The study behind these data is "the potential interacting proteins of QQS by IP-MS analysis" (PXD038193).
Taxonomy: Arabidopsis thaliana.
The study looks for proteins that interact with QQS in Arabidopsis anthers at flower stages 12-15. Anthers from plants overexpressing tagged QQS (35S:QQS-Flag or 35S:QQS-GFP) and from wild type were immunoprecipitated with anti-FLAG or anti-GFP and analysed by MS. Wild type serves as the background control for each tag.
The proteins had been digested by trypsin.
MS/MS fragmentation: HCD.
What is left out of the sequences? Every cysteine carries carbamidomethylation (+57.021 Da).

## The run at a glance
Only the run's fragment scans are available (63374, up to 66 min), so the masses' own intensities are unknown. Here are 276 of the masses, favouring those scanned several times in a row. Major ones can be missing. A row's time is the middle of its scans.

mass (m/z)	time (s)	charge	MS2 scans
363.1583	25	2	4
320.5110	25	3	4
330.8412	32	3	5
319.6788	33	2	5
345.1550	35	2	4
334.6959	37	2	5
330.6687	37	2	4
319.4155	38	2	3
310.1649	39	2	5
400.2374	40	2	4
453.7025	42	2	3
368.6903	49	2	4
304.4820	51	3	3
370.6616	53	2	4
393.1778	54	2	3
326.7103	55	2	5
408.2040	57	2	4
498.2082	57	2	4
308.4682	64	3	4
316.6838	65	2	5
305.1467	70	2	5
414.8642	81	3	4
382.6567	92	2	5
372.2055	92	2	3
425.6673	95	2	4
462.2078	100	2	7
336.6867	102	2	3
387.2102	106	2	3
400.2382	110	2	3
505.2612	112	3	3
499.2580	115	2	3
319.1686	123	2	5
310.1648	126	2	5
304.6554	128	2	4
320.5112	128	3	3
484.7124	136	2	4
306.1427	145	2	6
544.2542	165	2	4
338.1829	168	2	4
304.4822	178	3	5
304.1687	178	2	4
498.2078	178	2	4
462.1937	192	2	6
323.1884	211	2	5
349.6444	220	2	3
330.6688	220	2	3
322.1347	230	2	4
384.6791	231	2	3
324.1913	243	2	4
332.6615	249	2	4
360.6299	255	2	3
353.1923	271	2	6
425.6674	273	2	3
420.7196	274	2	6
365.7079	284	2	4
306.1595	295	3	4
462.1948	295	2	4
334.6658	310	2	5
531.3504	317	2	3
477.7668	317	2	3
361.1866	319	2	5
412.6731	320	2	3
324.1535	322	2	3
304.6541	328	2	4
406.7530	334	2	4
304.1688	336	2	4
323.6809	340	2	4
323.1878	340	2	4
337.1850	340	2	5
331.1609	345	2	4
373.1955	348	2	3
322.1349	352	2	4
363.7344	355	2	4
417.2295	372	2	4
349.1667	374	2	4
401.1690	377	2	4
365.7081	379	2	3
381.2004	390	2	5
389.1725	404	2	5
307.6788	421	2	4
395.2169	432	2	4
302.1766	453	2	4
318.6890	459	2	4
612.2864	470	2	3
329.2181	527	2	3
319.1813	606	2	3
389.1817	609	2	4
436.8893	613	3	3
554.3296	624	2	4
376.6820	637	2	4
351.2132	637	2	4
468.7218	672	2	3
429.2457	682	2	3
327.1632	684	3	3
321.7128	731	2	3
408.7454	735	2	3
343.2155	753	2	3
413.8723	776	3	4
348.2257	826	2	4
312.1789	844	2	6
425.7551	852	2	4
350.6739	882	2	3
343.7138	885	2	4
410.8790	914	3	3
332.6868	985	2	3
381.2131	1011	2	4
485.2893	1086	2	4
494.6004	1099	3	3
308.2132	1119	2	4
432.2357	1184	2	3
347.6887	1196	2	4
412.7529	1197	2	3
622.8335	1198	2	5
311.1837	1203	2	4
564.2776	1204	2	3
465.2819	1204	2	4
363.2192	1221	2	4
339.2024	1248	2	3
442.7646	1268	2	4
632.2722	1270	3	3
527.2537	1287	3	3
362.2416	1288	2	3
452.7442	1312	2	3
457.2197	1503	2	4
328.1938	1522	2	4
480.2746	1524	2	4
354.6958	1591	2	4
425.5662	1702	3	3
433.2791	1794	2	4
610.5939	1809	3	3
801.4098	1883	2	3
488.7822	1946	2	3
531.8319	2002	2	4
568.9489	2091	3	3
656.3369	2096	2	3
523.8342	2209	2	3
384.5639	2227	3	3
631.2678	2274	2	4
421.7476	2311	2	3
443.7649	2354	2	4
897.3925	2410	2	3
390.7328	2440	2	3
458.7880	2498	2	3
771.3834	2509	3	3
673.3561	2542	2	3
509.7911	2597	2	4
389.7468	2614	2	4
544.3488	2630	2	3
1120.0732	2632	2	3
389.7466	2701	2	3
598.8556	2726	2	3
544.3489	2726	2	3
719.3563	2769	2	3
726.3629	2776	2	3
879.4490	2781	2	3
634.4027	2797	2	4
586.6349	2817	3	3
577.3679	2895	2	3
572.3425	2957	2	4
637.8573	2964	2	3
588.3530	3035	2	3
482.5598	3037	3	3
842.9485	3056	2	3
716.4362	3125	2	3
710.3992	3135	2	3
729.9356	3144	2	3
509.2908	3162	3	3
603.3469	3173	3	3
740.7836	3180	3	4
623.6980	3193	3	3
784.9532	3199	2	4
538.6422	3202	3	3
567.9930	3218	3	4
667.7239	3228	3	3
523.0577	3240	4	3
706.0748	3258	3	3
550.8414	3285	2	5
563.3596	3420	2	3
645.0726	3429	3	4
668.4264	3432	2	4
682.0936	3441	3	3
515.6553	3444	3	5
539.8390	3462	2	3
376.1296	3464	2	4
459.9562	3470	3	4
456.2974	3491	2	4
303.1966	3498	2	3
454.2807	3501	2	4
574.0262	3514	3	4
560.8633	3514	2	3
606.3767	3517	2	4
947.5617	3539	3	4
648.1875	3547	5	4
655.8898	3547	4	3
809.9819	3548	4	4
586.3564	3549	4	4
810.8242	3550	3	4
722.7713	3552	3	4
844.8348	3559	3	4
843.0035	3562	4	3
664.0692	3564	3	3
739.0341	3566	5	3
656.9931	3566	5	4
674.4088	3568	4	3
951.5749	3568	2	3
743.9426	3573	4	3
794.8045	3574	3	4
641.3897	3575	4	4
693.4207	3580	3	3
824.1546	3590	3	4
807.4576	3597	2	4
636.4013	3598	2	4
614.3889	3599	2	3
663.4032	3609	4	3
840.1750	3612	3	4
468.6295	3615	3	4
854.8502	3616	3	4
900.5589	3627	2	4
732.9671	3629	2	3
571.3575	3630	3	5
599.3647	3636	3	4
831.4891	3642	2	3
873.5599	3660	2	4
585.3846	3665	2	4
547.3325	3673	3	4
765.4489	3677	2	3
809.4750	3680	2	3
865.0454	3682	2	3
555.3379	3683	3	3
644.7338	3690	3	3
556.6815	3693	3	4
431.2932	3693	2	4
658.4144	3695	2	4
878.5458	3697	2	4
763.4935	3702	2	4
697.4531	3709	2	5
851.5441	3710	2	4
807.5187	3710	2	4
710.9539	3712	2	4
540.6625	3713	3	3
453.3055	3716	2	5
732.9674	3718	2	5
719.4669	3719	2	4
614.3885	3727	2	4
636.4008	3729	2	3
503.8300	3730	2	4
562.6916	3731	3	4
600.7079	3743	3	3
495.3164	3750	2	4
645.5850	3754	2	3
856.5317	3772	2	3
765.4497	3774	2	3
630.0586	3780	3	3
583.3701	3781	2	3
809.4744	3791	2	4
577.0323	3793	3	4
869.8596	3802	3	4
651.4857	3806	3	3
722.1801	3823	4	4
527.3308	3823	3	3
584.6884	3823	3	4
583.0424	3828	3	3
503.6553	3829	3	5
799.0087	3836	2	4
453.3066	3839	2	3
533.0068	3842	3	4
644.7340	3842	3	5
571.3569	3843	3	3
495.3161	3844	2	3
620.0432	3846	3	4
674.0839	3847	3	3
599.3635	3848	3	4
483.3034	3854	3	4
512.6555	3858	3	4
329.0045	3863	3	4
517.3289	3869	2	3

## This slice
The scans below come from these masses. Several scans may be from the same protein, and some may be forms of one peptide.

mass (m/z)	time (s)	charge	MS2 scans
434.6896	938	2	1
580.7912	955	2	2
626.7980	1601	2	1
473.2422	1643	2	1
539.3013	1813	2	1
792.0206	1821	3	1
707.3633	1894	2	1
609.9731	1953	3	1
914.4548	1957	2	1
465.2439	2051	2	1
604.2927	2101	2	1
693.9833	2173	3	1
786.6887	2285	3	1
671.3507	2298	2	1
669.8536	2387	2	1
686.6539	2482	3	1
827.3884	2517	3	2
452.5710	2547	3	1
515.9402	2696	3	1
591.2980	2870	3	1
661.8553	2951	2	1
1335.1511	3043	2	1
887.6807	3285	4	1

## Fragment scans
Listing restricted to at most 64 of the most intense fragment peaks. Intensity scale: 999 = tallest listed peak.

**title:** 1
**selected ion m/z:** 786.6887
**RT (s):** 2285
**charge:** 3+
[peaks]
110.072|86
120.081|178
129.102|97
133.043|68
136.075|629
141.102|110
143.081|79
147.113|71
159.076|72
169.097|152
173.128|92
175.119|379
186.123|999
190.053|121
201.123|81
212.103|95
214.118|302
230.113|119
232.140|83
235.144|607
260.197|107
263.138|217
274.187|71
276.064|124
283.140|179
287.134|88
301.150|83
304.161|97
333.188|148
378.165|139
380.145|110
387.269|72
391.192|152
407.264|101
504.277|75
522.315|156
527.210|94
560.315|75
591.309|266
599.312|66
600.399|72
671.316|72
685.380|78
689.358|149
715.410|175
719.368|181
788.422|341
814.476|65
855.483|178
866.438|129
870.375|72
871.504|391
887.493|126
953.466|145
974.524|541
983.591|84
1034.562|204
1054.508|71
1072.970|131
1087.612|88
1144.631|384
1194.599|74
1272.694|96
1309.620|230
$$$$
Fragment annotation: y1 +R = 175.119 | y2 +E = 304.161 | y3 +S = 391.192 | y4 +I = 504.277 | y5 +S = 591.309 | y6 +Q = 719.368 | y7 +F = 866.438 | y8 +S = 953.466 | y9 +T = 1054.508 | y14^2+ = 870.375 | y17^2+ +YEI = 1072.970 | b2 +NV = 214.118 | y2-NH3 = 287.134 | a2 = 186.123 | imm H = 110.072 | imm F = 120.081 | imm C(cam) = 133.043 | imm Y = 136.075
Putative peptide: NVYEIHQMCETSFQSISER
ID confidence: high
From: Eukaryotic translation initiation factor 3 subunit L (Q8H152)

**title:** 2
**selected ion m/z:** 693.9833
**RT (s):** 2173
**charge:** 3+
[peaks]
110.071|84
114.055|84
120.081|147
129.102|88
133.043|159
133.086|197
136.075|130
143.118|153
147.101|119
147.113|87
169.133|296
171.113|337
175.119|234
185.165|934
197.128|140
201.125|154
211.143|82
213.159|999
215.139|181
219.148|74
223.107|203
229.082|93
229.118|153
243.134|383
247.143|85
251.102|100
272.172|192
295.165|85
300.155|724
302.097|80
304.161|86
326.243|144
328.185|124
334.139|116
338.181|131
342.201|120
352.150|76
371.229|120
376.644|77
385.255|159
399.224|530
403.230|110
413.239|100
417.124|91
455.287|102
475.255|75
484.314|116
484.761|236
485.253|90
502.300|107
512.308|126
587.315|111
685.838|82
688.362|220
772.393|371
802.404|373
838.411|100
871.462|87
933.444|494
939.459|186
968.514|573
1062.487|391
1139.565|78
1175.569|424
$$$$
Fragment annotation: y1 +R = 175.119 | y2 +P = 272.172 | y3 +I = 385.255 | y5 +SD = 587.315 | y7 +GQ = 772.393 | y8 +V = 871.462 | y9 +P = 968.514 | y9^2+ = 484.761 | b2 +VF = 247.143 | a2 = 219.148 | imm F = 120.081 | imm C(cam) = 133.043
Putative peptide: VFCCGQSCLPVGQSDIPR
ID confidence: fairly high
From: Putative casein kinase II subunit beta-4 (CKB4, O80507) (or a close relative)
Probably mixed in: LVLEMNGEVVER (2+, m/z 694.37): b2 = 213.159 | y2 = 304.161 | b3 = 326.243 | y3 = 403.230 | b4 = 455.287 | y4 = 502.300 | y6 = 688.362 | y7 = 802.404 | y8 = 933.444 | y9 = 1062.487 | y10 = 1175.569

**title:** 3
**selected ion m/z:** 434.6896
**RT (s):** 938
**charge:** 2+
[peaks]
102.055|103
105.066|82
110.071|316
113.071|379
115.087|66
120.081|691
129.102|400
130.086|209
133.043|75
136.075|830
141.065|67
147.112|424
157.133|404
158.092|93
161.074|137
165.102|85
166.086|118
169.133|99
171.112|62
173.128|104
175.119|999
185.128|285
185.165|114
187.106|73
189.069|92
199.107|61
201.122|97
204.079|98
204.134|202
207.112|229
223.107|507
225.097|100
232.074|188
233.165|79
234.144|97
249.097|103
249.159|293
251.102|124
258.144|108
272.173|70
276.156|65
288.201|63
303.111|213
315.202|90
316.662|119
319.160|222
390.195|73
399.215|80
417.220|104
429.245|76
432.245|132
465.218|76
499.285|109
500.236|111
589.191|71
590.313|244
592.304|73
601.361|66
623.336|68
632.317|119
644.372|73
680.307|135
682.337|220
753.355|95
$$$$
Fragment annotation: y1 +K = 147.112 | y2 +E = 276.156 | y6 = 680.307 | b2 +GM = 189.069 | y1-H2O = 129.102 | y1-NH3 = 130.086 | y2-H2O = 258.144 | a2 = 161.074 | imm E = 102.055
Putative peptide: GMAAMMEK
ID confidence: fairly high
From: Putative casein kinase II subunit beta-4 (CKB4, O80507)

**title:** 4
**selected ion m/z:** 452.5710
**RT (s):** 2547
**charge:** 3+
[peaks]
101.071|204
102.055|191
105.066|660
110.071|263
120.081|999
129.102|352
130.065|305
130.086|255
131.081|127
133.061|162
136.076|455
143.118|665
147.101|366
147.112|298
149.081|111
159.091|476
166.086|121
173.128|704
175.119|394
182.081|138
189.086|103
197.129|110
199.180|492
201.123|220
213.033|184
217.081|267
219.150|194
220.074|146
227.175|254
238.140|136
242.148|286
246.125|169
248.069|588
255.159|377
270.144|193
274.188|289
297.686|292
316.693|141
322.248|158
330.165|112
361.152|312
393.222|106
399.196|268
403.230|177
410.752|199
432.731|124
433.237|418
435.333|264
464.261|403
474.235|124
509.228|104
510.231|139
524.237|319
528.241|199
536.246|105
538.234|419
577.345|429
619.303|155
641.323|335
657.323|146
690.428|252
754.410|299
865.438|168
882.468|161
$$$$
Fragment annotation: y1 +K = 147.112 | y3 +HD = 399.196 | y4 +E = 528.241 | y5 +L = 641.323 | y6 +I = 754.410 | y7 +Q = 882.468 | b2 +SC = 248.069 | b3 +I = 361.152 | b4 +I = 474.235 | y1-H2O = 129.102 | y1-NH3 = 130.086 | y4-H2O = 510.231 | y7-NH3 = 865.438 | y7-H2O^2+ = 432.731 | a2 = 220.074 | imm Q = 101.071 | imm E = 102.055 | imm H = 110.071
Putative peptide: SCIIQILEHDK
ID confidence: high
From: Eukaryotic translation initiation factor 3 subunit L (Q8H152)

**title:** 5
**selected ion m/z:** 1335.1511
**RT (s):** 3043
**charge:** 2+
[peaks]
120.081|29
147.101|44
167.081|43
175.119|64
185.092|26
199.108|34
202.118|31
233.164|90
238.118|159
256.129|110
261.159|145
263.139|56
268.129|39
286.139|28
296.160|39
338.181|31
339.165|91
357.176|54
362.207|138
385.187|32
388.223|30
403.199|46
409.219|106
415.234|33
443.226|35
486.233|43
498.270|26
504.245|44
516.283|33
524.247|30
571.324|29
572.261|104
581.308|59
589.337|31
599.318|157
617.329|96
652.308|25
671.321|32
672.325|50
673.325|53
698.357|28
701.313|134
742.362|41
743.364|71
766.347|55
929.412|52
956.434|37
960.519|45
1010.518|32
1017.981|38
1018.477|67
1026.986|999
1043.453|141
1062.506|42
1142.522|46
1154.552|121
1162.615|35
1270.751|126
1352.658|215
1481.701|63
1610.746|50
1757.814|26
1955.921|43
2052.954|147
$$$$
Fragment annotation: y1 +R = 175.119 | y2 +Y = 338.181 | y3 +A = 409.219 | y4 +D = 524.247 | y5 +Q = 652.308 | y6 +N = 766.347 | y7 +Y = 929.412 | y8 +N = 1043.453 | y9 +V = 1142.522 | y11 +PL = 1352.658 | y12 +E = 1481.701 | y13 +E = 1610.746 | y14 +F = 1757.814 | y16 +PT = 1955.921 | y17 +P = 2052.954 | y17^2+ = 1026.986 | y18^2+ +A = 1062.506 | y20^2+ +PS = 1154.552 | b2 +FI = 261.159 | b3 +T = 362.207 | b6 +PSA = 617.329 | y17-H2O^2+ = 1017.981 | y17-NH3^2+ = 1018.477 | b6-H2O = 599.318 | a2 = 233.164 | a6 = 589.337 | PS-H2O internal = 167.081 | PS internal = 185.092 | TP internal = 199.108 | PSA-H2O internal = 238.118 | PSA internal = 256.129 | TPS-H2O internal = 268.129 | TPS internal = 286.139 | PPT internal = 296.160 | TPSA internal = 357.176 | PPTF internal = 443.226 | PPTFEE internal = 701.313 | imm F = 120.081
Putative peptide: FITPSAPPTFEEPLVNYNQDAYR
ID confidence: high
From: Eukaryotic translation initiation factor 3 subunit L (Q8H152)

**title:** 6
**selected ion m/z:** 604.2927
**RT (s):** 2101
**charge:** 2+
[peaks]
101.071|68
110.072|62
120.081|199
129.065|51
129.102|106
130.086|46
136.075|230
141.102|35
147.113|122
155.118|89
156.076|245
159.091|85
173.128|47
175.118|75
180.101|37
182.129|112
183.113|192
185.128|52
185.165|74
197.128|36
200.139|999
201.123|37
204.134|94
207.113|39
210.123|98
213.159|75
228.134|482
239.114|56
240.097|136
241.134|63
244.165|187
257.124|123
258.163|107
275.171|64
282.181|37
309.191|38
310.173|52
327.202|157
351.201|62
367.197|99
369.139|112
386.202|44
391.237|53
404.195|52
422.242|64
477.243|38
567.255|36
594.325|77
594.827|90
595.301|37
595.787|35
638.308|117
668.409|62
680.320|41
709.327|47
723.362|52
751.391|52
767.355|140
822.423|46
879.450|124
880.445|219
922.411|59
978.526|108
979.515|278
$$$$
Fragment annotation: y1 +H = 156.076 | y3 +FT = 404.195 | y4 +Y = 567.255 | y6 +AA = 709.327 | y7 +L = 822.423 | b2 +QQ = 257.124 | b2-H2O = 239.114 | b2-NH3 = 240.097 | b3-NH3 = 369.139 | a1 = 101.071 | imm H = 110.072 | imm F = 120.081 | imm Y = 136.075
Putative peptide: QQELAAYFTH
ID confidence: high
From: Coatomer subunit alpha-1 (At1g62020, Q94A40) (or a close relative)

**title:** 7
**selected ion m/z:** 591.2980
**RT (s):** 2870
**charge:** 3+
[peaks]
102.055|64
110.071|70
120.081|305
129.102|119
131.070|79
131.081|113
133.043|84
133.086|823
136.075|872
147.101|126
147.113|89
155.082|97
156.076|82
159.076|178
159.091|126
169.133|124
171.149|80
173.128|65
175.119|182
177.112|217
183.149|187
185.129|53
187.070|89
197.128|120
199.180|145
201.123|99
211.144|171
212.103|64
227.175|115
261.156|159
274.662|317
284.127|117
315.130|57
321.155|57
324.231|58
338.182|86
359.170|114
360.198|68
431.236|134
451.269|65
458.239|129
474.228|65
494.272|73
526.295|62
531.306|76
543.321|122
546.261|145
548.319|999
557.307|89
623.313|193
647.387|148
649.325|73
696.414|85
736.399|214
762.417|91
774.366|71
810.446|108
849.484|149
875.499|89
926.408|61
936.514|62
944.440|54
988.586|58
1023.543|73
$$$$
Fragment annotation: y1 +R = 175.119 | y2 +Y = 338.182 | y3 +I = 451.269 | y4 +P = 548.319 | y4^2+ = 274.662 | y5 +V = 647.387 | y6 +Y = 810.446 | b2 +NP = 212.103 | b3 +F = 359.170 | b4 +V = 458.239 | b5 +V = 557.307 | b7 +CG = 774.366 | y2-NH3 = 321.155 | imm F = 120.081 | imm C(cam) = 133.043 | imm Y = 136.075
Putative peptide: NPFVVCGSTYVPIYR
ID confidence: high
From: Coatomer subunit alpha-1 (At1g62020, Q94A40)

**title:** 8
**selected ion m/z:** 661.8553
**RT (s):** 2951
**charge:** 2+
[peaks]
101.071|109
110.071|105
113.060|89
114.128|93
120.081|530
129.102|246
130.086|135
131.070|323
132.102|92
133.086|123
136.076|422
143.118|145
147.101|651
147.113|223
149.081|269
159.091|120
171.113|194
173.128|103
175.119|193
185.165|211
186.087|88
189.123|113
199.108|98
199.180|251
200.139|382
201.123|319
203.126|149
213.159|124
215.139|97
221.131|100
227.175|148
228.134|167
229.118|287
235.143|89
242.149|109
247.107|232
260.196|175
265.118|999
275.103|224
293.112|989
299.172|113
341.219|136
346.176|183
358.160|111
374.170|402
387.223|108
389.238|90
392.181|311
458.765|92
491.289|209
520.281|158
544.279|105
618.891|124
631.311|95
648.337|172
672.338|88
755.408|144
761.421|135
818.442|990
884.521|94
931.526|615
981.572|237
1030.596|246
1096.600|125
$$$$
Fragment annotation: y1 +K = 147.113 | y2 +L = 260.196 | y3 +E = 389.238 | y4 +M = 520.281 | y5 +Q = 648.337 | y6 +L = 761.421 | y7 +G = 818.442 | y8 +L = 931.526 | y9 +V = 1030.596 | b2 +EY = 293.112 | b3 +V = 392.181 | y1-H2O = 129.102 | y1-NH3 = 130.086 | y5-NH3 = 631.311 | b2-H2O = 275.103 | b3-H2O = 374.170 | b5-H2O = 544.279 | a2 = 265.118 | LG-CO internal = 143.118 | LG internal = 171.113 | VL-CO internal = 185.165 | VL internal = 213.159 | LQ internal = 242.149 | GLQ internal = 299.172 | imm Q = 101.071 | imm Y = 136.076
Putative peptide: EYVLGLQMELK
ID confidence: high
From: Coatomer subunit alpha-1 (At1g62020, Q94A40)

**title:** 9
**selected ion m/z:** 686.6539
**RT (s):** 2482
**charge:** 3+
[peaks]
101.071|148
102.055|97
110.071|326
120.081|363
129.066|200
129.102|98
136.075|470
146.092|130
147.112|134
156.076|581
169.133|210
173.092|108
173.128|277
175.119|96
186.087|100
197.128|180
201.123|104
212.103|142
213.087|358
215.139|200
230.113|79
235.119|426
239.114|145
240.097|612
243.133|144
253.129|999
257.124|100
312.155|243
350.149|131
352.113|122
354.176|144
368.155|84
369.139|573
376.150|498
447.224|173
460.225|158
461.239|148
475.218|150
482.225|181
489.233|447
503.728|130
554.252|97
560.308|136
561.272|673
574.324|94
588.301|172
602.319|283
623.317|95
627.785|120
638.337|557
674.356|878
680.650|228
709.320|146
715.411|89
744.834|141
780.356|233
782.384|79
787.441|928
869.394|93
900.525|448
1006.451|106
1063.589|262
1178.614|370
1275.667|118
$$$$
Fragment annotation: y1 +H = 156.076 | y2 +P = 253.129 | y3 +T = 354.176 | y7 = 869.394 | y8 +H = 1006.451 | y8^2+ = 503.728 | y9^2+ +T = 554.252 | y10^2+ +F = 627.785 | y11^2+ +Y = 709.320 | y12^2+ +A = 744.834 | y13^2+ +A = 780.356 | b2 +QQ = 257.124 | y2-H2O = 235.119 | b2-H2O = 239.114 | b2-NH3 = 240.097 | b3-H2O = 368.155 | b3-NH3 = 369.139 | b4-NH3 = 482.225 | b6-H2O = 623.317 | a1 = 101.071 | precursor-H2O^3+ = 680.650 | imm E = 102.055 | imm H = 110.071 | imm F = 120.081 | imm Y = 136.075
Putative peptide: QQELAAYFTHCNLQTPH
ID confidence: high
From: Coatomer subunit alpha-1 (At1g62020, Q94A40)

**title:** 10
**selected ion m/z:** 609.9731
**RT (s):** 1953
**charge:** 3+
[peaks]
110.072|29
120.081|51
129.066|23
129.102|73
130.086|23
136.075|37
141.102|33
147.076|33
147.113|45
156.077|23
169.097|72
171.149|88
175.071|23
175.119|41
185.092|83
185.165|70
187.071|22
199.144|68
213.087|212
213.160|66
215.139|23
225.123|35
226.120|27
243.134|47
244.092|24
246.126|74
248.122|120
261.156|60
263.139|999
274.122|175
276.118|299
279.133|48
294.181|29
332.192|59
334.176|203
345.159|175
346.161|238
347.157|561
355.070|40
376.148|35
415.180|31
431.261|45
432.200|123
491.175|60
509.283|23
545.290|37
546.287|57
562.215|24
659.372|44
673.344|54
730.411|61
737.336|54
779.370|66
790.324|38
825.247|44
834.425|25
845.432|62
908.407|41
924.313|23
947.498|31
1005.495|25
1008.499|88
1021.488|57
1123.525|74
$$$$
Fragment annotation: y1 +R = 175.119 | y3 +PC = 432.200 | y4 +L = 545.290 | y6 +GA = 673.344 | b2 +SS = 175.071 | y3-NH3 = 415.180 | b3-H2O = 244.092 | a2 = 147.076 | imm H = 110.072
Putative peptide: SSSLVGHITSDAGALPCR
ID confidence: fairly high
From: Probable pectate lyase 1 (At1g04680, Q940Q1)

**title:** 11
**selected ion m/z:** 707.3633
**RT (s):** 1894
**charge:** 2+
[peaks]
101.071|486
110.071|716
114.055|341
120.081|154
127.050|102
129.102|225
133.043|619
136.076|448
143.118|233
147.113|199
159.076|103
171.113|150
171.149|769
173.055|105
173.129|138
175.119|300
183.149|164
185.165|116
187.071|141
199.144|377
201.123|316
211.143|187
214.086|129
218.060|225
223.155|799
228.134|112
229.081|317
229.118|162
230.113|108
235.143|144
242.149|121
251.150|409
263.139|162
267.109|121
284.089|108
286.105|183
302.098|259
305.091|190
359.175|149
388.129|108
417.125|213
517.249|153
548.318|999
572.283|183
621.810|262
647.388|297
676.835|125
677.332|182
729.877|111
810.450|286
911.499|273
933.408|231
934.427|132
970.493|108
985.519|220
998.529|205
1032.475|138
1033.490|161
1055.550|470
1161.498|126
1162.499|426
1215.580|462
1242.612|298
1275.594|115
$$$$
Against scan 7, this peptide measures about 358.16 Da lighter. The peaks in common include scan 7's y1, y4, y5 and y6. Moved by the same mass: that scan's b5 to 199.144 (b2 here).
Fragment annotation: y1 +R = 175.119 | y4 +PIY = 548.318 | y5 +V = 647.388 | y6 +Y = 810.450 | y7 +T = 911.499 | y8 +S = 998.529 | y9 +G = 1055.550 | y10 +C = 1215.580 | b2 +VV = 199.144 | b3 +C = 359.175 | a2 = 171.149 | CGS internal = 305.091 | imm C(cam) = 133.043 | imm Y = 136.076
Putative peptide: VVCGSTYVPIYR
ID confidence: high
From: Coatomer subunit alpha-1 (At1g62020, Q94A40)

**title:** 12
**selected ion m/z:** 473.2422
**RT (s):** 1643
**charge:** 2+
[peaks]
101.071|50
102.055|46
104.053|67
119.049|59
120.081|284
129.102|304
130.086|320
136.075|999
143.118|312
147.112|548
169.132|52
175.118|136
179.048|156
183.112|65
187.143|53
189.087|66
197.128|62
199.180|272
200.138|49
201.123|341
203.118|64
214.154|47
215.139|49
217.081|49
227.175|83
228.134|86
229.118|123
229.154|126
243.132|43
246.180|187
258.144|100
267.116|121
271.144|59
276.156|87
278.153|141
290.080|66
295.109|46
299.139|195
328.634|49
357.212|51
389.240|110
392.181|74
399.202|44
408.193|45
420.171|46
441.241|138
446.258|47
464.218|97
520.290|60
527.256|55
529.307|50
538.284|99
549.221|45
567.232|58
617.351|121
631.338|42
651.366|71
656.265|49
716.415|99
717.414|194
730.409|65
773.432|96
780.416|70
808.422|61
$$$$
Fragment annotation: y1 +K = 147.112 | y2 +V = 246.180 | y4 +YE = 538.284 | y5 +L = 651.366 | b2 +M[Oxidation]F = 295.109 | b3 +L = 408.193 | y1-H2O = 129.102 | y1-NH3 = 130.086 | y2-NH3 = 229.154 | y3-H2O = 357.212 | a2 = 267.116 | precursor-CH4SO^2+ = 441.241 | YEV internal = 392.181 | imm E = 102.055 | imm M = 104.053 | imm F = 120.081 | imm Y = 136.075
Putative peptide: M[Oxidation]FLYEVK
ID confidence: high
From: Eukaryotic translation initiation factor 3 subunit L (Q8H152)

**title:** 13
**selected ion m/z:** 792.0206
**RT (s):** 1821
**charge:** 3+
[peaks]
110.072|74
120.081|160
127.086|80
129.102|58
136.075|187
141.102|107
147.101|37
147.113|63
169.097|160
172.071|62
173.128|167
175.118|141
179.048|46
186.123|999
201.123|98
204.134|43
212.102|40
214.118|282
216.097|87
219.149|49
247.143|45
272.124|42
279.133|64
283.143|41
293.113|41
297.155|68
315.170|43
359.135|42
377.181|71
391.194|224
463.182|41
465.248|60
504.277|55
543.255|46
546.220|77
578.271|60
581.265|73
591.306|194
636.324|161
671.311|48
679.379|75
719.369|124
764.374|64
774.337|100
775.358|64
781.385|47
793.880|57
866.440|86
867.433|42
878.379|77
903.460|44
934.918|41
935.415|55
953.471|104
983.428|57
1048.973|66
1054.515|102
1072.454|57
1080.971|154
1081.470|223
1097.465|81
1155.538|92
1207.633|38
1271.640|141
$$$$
Relative to scan 1, this peptide measures about 16.00 Da heavier. Shared peaks include scan 1's y1, y3, y4, y5, y6, y7, y8 and y9. Shifted by that mass, divided by the ion's charge: scan 1's y14^2+ to 878.379, y17^2+ to 1080.971.
Fragment annotation: y1 +R = 175.118 | y3 +SE = 391.194 | y4 +I = 504.277 | y5 +S = 591.306 | y6 +Q = 719.369 | y7 +F = 866.440 | y8 +S = 953.471 | y9 +T = 1054.515 | y14^2+ = 878.379 | y15^2+ +I = 934.918 | y17^2+ +YE = 1080.971 | b2 +NV = 214.118 | b3 +Y = 377.181 | y17-CH4SO^2+ = 1048.973 | y17-NH3^2+ = 1072.454 | b16-H2O^2+ = 983.428 | a2 = 186.123 | SI-CO internal = 173.128 | SI internal = 201.123 | QS internal = 216.097 | YE internal = 293.113 | YEIH internal = 543.255 | imm H = 110.072 | imm F = 120.081 | imm Y = 136.075 | y15^2+ M+1 = 935.415 | y17^2+ M+1 = 1081.470
Putative peptide: NVYEIHQM[Oxidation]CETSFQSISER
ID confidence: high
From: Eukaryotic translation initiation factor 3 subunit L (Q8H152)

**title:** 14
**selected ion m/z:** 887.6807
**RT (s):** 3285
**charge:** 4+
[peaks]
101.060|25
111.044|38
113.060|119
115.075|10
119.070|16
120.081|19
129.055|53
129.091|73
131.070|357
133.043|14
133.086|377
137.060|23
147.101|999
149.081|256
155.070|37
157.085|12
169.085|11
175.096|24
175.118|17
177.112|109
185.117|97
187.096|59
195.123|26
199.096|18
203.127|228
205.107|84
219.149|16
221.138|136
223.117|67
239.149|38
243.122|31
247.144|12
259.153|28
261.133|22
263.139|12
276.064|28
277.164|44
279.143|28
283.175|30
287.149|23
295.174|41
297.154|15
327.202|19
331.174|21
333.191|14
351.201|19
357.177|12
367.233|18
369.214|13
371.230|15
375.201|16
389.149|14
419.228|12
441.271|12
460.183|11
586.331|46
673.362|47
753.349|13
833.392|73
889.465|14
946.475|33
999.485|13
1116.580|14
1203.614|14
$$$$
Fragment annotation: y1 +R = 175.118 | y5 = 586.331 | y6 +S = 673.362 | y7 +C = 833.392 | y8 +L = 946.475 | y10 +GL = 1116.580 | y11 +S = 1203.614 | b2 +FV = 247.144 | b9 = 999.485 | a2 = 219.149 | imm F = 120.081 | imm C(cam) = 133.043
Putative peptide: FVPNQEGNICTVCDLAVIGADASGLLCSPSQVR
ID confidence: fairly high
From: Coatomer subunit alpha-1 (At1g62020, Q94A40)

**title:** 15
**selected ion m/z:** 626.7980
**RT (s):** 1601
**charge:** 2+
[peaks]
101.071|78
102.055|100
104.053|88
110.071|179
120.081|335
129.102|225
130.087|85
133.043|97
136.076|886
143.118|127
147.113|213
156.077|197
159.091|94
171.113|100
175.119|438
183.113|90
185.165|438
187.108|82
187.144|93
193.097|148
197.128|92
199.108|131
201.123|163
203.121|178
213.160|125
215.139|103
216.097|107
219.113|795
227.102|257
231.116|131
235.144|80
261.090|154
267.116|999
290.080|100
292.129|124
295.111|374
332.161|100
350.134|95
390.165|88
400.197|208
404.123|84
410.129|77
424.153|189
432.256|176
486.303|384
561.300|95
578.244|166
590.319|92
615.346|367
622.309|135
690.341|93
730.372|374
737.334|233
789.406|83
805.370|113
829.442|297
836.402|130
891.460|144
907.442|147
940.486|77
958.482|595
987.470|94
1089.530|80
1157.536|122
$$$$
Fragment annotation: y1 +R = 175.119 | y4 +PTL = 486.303 | y5 +E = 615.346 | y6 +D = 730.372 | y7 +V = 829.442 | y8 +E = 958.482 | y9 +M = 1089.530 | b2 +YM = 295.111 | b3 +E = 424.153 | a2 = 267.116 | PT-CO internal = 171.113 | TL-CO internal = 187.144 | TL-H2O internal = 197.128 | PT internal = 199.108 | TL internal = 215.139 | EP internal = 227.102 | ME internal = 261.090 | imm E = 102.055 | imm M = 104.053 | imm Y = 136.076
Putative peptide: YMEVDEPTLR
ID confidence: high
From: Eukaryotic translation initiation factor 3 subunit L (Q8H152)

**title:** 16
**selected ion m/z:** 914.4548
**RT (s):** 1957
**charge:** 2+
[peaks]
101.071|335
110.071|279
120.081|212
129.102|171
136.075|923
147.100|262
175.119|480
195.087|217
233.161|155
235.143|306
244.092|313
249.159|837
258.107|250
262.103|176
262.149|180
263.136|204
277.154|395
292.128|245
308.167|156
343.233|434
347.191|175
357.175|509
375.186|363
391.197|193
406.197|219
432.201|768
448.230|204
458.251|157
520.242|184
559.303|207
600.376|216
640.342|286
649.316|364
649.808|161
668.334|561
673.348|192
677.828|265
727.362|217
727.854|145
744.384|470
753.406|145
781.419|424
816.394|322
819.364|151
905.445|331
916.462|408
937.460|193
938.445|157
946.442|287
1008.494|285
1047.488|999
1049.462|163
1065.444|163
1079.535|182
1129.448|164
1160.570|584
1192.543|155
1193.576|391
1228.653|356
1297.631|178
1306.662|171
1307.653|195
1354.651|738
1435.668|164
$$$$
The same neutral mass as scan 10, in a different charge state and at about the same time. Recurring here: scan 10's y1, y3 and y6.
Fragment annotation: y1 +R = 175.119 | y3 +PC = 432.201 | y6 +GAL = 673.348 | y7 +A = 744.384 | y9 +SD = 946.442 | y10 +T = 1047.488 | y11 +I = 1160.570 | y12 +H = 1297.631 | y12^2+ = 649.316 | y13 +G = 1354.651 | y13^2+ = 677.828 | y14^2+ +V = 727.362 | b3 +SSS = 262.103 | b4 +L = 375.186 | b7 +VGH = 668.334 | b8 +I = 781.419 | b3-H2O = 244.092 | b4-H2O = 357.175 | a4 = 347.191 | a7 = 640.342 | precursor-H2O^2+ = 905.445 | GH internal = 195.087 | imm H = 110.071
Putative peptide: SSSLVGHITSDAGALPCR
ID confidence: high
From: Probable pectate lyase 1 (At1g04680, Q940Q1)

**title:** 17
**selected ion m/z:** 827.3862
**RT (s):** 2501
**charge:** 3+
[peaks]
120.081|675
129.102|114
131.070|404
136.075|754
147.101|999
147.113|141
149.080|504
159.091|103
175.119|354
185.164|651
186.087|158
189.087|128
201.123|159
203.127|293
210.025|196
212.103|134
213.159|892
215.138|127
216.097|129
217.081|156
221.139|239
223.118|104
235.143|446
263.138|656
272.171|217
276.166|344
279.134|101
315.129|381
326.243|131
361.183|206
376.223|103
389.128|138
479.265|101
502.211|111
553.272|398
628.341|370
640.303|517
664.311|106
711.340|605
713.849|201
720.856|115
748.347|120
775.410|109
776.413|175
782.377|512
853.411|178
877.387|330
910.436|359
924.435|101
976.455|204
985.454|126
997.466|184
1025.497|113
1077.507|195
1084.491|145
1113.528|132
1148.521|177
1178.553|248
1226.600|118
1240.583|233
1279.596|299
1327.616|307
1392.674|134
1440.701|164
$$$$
Fragment annotation: y1 +R = 175.119 | y5 = 553.272 | y6 +S = 640.303 | y7 +A = 711.340 | y8 +A = 782.377 | y9 +A = 853.411 | y10 +G = 910.436 | y11 +S = 997.466 | y12 +S = 1084.491 | y15^2+ +YFT = 748.347 | b2 +SE = 217.081 | b4 +GD = 389.128 | b5 +L = 502.211 | b10 = 985.454 | b11 +Y = 1148.521 | a2 = 189.087 | SGA internal = 216.097 | imm F = 120.081 | imm Y = 136.075
Putative peptide: SEGDLLQNGAYFTSSGAAASGSYAR
ID confidence: high
From: Probable pectate lyase 1 (At1g04680, Q940Q1)

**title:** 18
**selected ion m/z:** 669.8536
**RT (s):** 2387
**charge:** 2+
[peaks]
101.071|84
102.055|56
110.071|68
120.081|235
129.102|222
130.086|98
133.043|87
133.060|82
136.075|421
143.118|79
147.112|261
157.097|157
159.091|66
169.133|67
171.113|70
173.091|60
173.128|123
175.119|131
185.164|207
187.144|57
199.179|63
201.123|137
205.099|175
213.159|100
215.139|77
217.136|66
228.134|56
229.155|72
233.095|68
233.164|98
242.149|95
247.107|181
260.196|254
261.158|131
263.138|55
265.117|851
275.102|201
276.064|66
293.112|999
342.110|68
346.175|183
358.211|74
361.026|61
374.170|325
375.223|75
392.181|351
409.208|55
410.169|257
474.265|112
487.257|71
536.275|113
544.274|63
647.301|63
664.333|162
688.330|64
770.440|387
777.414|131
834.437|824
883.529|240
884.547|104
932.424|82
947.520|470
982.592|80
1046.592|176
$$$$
Relative to scan 8, the neutral mass is about 16.00 Da heavier. The peaks in common include that scan's b2, b3, y1 and y2. Moved by the same mass: that scan's y4 to 536.275, y5 to 664.333, y6 to 777.414, y7 to 834.437, y8 to 947.520.
Fragment annotation: y1 +K = 147.112 | y2 +L = 260.196 | y4 +M[Oxidation]E = 536.275 | y5 +Q = 664.333 | y6 +L = 777.414 | y7 +G = 834.437 | y8 +L = 947.520 | y8^2+ = 474.265 | y9 +V = 1046.592 | b2 +EY = 293.112 | b3 +V = 392.181 | y1-H2O = 129.102 | y1-NH3 = 130.086 | y5-NH3 = 647.301 | y7-CH4SO = 770.440 | y7-NH3^2+ = 409.208 | y9-CH4SO = 982.592 | b2-H2O = 275.102 | b3-H2O = 374.170 | b4-H2O = 487.257 | b5-H2O = 544.274 | a1 = 102.055 | a2 = 265.117 | LG-CO internal = 143.118 | LG internal = 171.113 | VL-CO internal = 185.164 | VL internal = 213.159 | LQ internal = 242.149 | YV internal = 263.138 | imm Q = 101.071 | imm Y = 136.075
Putative peptide: EYVLGLQM[Oxidation]ELK
ID confidence: high
From: Coatomer subunit alpha-1 (At1g62020, Q94A40)

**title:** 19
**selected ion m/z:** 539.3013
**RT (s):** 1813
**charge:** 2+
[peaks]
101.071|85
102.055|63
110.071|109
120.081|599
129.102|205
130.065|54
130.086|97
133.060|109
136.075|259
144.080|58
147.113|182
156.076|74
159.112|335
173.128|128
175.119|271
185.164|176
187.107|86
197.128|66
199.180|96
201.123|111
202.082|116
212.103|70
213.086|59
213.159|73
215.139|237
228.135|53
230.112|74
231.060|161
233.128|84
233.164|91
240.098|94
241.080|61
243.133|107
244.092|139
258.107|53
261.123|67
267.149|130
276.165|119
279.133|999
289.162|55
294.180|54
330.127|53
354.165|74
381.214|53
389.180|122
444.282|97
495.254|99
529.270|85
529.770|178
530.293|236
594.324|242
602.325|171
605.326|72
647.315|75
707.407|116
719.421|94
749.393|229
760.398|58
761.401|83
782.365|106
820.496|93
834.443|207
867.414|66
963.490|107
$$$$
Fragment annotation: y1 +K = 147.113 | y2 +F = 294.180 | y3 +S = 381.214 | y4 +N = 495.254 | y5 +V = 594.324 | y6 +I = 707.407 | y7 +L = 820.496 | b2 +QE = 258.107 | y1-H2O = 129.102 | y1-NH3 = 130.086 | b2-H2O = 240.098 | b2-NH3 = 241.080 | b3-NH3 = 354.165 | a1 = 101.071 | a2 = 230.112 | precursor-H2O^2+ = 530.293 | imm E = 102.055 | imm F = 120.081
Putative peptide: QELIVNSFK
ID confidence: high
From: Probable pectate lyase 1 (At1g04680, Q940Q1)

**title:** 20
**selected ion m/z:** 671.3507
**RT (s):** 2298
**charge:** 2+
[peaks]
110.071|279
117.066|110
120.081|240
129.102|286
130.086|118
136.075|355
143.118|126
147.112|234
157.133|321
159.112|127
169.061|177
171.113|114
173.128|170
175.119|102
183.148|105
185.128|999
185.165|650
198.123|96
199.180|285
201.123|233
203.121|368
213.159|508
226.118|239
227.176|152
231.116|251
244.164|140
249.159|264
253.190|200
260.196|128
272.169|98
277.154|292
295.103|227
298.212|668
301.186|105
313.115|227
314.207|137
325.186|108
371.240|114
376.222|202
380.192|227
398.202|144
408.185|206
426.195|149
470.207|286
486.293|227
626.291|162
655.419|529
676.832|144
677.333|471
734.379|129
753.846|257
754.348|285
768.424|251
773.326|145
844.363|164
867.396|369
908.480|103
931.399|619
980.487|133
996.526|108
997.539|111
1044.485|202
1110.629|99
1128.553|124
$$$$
Fragment annotation: y1 +K = 147.112 | y3 +CY = 470.207 | y5 +GV = 626.291 | y6 +M[Oxidation] = 773.326 | y7 +A = 844.363 | y8 +S = 931.399 | y9 +L = 1044.485 | b2 +LA = 185.128 | b3 +L = 298.212 | y1-H2O = 129.102 | y1-NH3 = 130.086 | y8-CH4SO = 867.396 | y9-CH4SO = 980.487 | a2 = 157.133 | LLS internal = 314.207 | imm Y = 136.075
Putative peptide: LALLSAM[Oxidation]GVCYK
ID confidence: high
From: Coatomer subunit alpha-1 (At1g62020, Q94A40)

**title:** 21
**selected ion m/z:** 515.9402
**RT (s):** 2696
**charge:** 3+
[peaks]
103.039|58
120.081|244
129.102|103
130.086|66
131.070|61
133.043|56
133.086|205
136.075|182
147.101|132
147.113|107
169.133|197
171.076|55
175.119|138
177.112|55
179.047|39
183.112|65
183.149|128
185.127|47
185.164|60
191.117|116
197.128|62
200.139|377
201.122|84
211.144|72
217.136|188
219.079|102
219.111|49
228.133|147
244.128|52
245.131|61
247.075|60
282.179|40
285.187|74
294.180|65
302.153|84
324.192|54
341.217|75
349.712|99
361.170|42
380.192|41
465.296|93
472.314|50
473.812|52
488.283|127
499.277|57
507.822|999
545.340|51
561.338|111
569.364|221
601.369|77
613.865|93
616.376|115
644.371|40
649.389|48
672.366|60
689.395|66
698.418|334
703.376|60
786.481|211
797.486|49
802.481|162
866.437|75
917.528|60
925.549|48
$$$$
Fragment annotation: y1 +R = 175.119 | y4 +AIE = 488.283 | y5 +L = 601.369 | y6 +P = 698.418 | y6^2+ = 349.712 | y7 +V = 797.486 | b2 +AF = 219.111 | a2 = 191.117 | imm F = 120.081 | imm C(cam) = 133.043
Putative peptide: AFSSCPVVPLAIER
ID confidence: fairly high
From: Coatomer subunit alpha-1 (At1g62020, Q94A40)

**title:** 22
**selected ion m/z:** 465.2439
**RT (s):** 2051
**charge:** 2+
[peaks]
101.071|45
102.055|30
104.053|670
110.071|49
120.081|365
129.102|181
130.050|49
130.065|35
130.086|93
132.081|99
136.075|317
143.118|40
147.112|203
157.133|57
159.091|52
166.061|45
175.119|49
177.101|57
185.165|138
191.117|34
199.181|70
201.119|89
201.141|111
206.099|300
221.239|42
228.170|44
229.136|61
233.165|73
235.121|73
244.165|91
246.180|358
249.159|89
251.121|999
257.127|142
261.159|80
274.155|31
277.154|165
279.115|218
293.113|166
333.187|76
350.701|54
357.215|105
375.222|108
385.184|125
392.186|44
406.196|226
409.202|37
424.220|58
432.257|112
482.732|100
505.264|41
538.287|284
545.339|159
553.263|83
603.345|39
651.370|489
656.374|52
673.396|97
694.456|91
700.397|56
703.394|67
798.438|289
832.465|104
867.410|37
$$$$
Compared with scan 12, this peptide measures about 16.00 Da lighter. Shared peaks include scan 12's y1, y2, y4 and y5. Shifted by that mass: that scan's b2 to 279.115.
Fragment annotation: y1 +K = 147.112 | y2 +V = 246.180 | y3 +E = 375.222 | y4 +Y = 538.287 | y5 +L = 651.370 | y6 +F = 798.438 | b2 +MF = 279.115 | y1-H2O = 129.102 | y1-NH3 = 130.086 | y2-H2O = 228.170 | y3-H2O = 357.215 | a2 = 251.121 | FL-CO internal = 233.165 | LY-CO internal = 249.159 | FL internal = 261.159 | LY internal = 277.154 | YE internal = 293.113 | LYE internal = 406.196 | FLY internal = 424.220 | LYEV internal = 505.264 | FLYE internal = 553.263 | imm E = 102.055 | imm M = 104.053 | imm F = 120.081 | imm Y = 136.075
Putative peptide: MFLYEVK
ID confidence: high
From: Eukaryotic translation initiation factor 3 subunit L (Q8H152)

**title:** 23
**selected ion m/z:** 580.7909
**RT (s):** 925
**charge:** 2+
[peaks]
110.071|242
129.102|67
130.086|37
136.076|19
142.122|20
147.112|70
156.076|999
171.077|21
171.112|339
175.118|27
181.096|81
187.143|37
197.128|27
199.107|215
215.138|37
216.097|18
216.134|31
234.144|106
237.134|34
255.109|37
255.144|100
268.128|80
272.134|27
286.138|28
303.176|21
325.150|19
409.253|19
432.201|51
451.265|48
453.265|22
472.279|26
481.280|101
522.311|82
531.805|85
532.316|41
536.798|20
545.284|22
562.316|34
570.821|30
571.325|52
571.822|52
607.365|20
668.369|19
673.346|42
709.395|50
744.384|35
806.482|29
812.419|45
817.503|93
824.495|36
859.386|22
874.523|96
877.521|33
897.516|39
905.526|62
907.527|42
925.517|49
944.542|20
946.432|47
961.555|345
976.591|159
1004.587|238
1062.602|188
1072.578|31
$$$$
Compared with scan 16, this peptide measures about 667.33 Da lighter. The peaks in common include that scan's y1, y3, y6, y7 and y9.
Fragment annotation: y1 +R = 175.118 | y3 +PC = 432.201 | y4 +L = 545.284 | y6 +GA = 673.346 | y7 +A = 744.384 | y9 +SD = 946.432 | b2 +IT = 215.138 | b2-H2O = 197.128 | a2 = 187.143
Putative peptide: ITSDAGALPCR
ID confidence: fairly high
From: Probable pectate lyase 1 (At1g04680, Q940Q1)

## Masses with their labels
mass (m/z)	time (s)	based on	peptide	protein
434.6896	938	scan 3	GMAAMMEK	CKB4
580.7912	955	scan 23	ITSDAGALPCR	At1g04680
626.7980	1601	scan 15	YMEVDEPTLR	Eukaryotic translation initiation factor 3 subunit L (Q8H152)
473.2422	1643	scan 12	M[Oxidation]FLYEVK	Eukaryotic translation initiation factor 3 subunit L (Q8H152)
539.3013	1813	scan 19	QELIVNSFK	At1g04680
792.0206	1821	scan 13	NVYEIHQM[Oxidation]CETSFQSISER	Eukaryotic translation initiation factor 3 subunit L (Q8H152)
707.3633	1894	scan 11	VVCGSTYVPIYR	At1g62020
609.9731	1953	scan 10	SSSLVGHITSDAGALPCR	At1g04680
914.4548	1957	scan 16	SSSLVGHITSDAGALPCR	At1g04680
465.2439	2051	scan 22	MFLYEVK	Eukaryotic translation initiation factor 3 subunit L (Q8H152)
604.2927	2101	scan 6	QQELAAYFTH	At1g62020 (or a close relative)
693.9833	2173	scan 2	VFCCGQSCLPVGQSDIPR	CKB4 (or a close relative)
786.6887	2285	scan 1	NVYEIHQMCETSFQSISER	Eukaryotic translation initiation factor 3 subunit L (Q8H152)
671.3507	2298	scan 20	LALLSAM[Oxidation]GVCYK	At1g62020
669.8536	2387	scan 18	EYVLGLQM[Oxidation]ELK	At1g62020
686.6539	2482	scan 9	QQELAAYFTHCNLQTPH	At1g62020
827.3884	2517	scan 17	SEGDLLQNGAYFTSSGAAASGSYAR	At1g04680
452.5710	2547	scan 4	SCIIQILEHDK	Eukaryotic translation initiation factor 3 subunit L (Q8H152)
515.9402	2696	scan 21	AFSSCPVVPLAIER	At1g62020
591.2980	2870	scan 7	NPFVVCGSTYVPIYR	At1g62020
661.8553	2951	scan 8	EYVLGLQMELK	At1g62020
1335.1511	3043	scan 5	FITPSAPPTFEEPLVNYNQDAYR	Eukaryotic translation initiation factor 3 subunit L (Q8H152)
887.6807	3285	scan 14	FVPNQEGNICTVCDLAVIGADASGLLCSPSQVR	At1g62020

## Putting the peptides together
- Scans 1, 4, 5, 12, 13, 15 and 22: 5 peptides of Eukaryotic translation initiation factor 3 subunit L (Q8H152). These scans cover residues 42-60, 189-199, 377-399, 404-410 and 436-445 of its 514 residues.
- Scans 2 and 3: 2 peptides of Putative casein kinase II subunit beta-4 (CKB4, O80507). These scans cover residues 180-187 and 199-216 of its 283 residues. 1 of the peptides could also come from a close relative.
- Scans 6, 7, 8, 9, 11, 14, 18, 20 and 21: 8 peptides of Coatomer subunit alpha-1 (At1g62020, Q94A40). These scans cover residues 966-979, 1055-1065, 1076-1092, 1095-1106, 1156-1170 and 1184-1216 of its 1216 residues. 1 of the peptides could also come from a close relative.
- Scans 10, 16, 17, 19 and 23: 4 peptides of Probable pectate lyase 1 (At1g04680, Q940Q1). These scans cover residues 162-170, 375-399 and 407-424 of its 431 residues.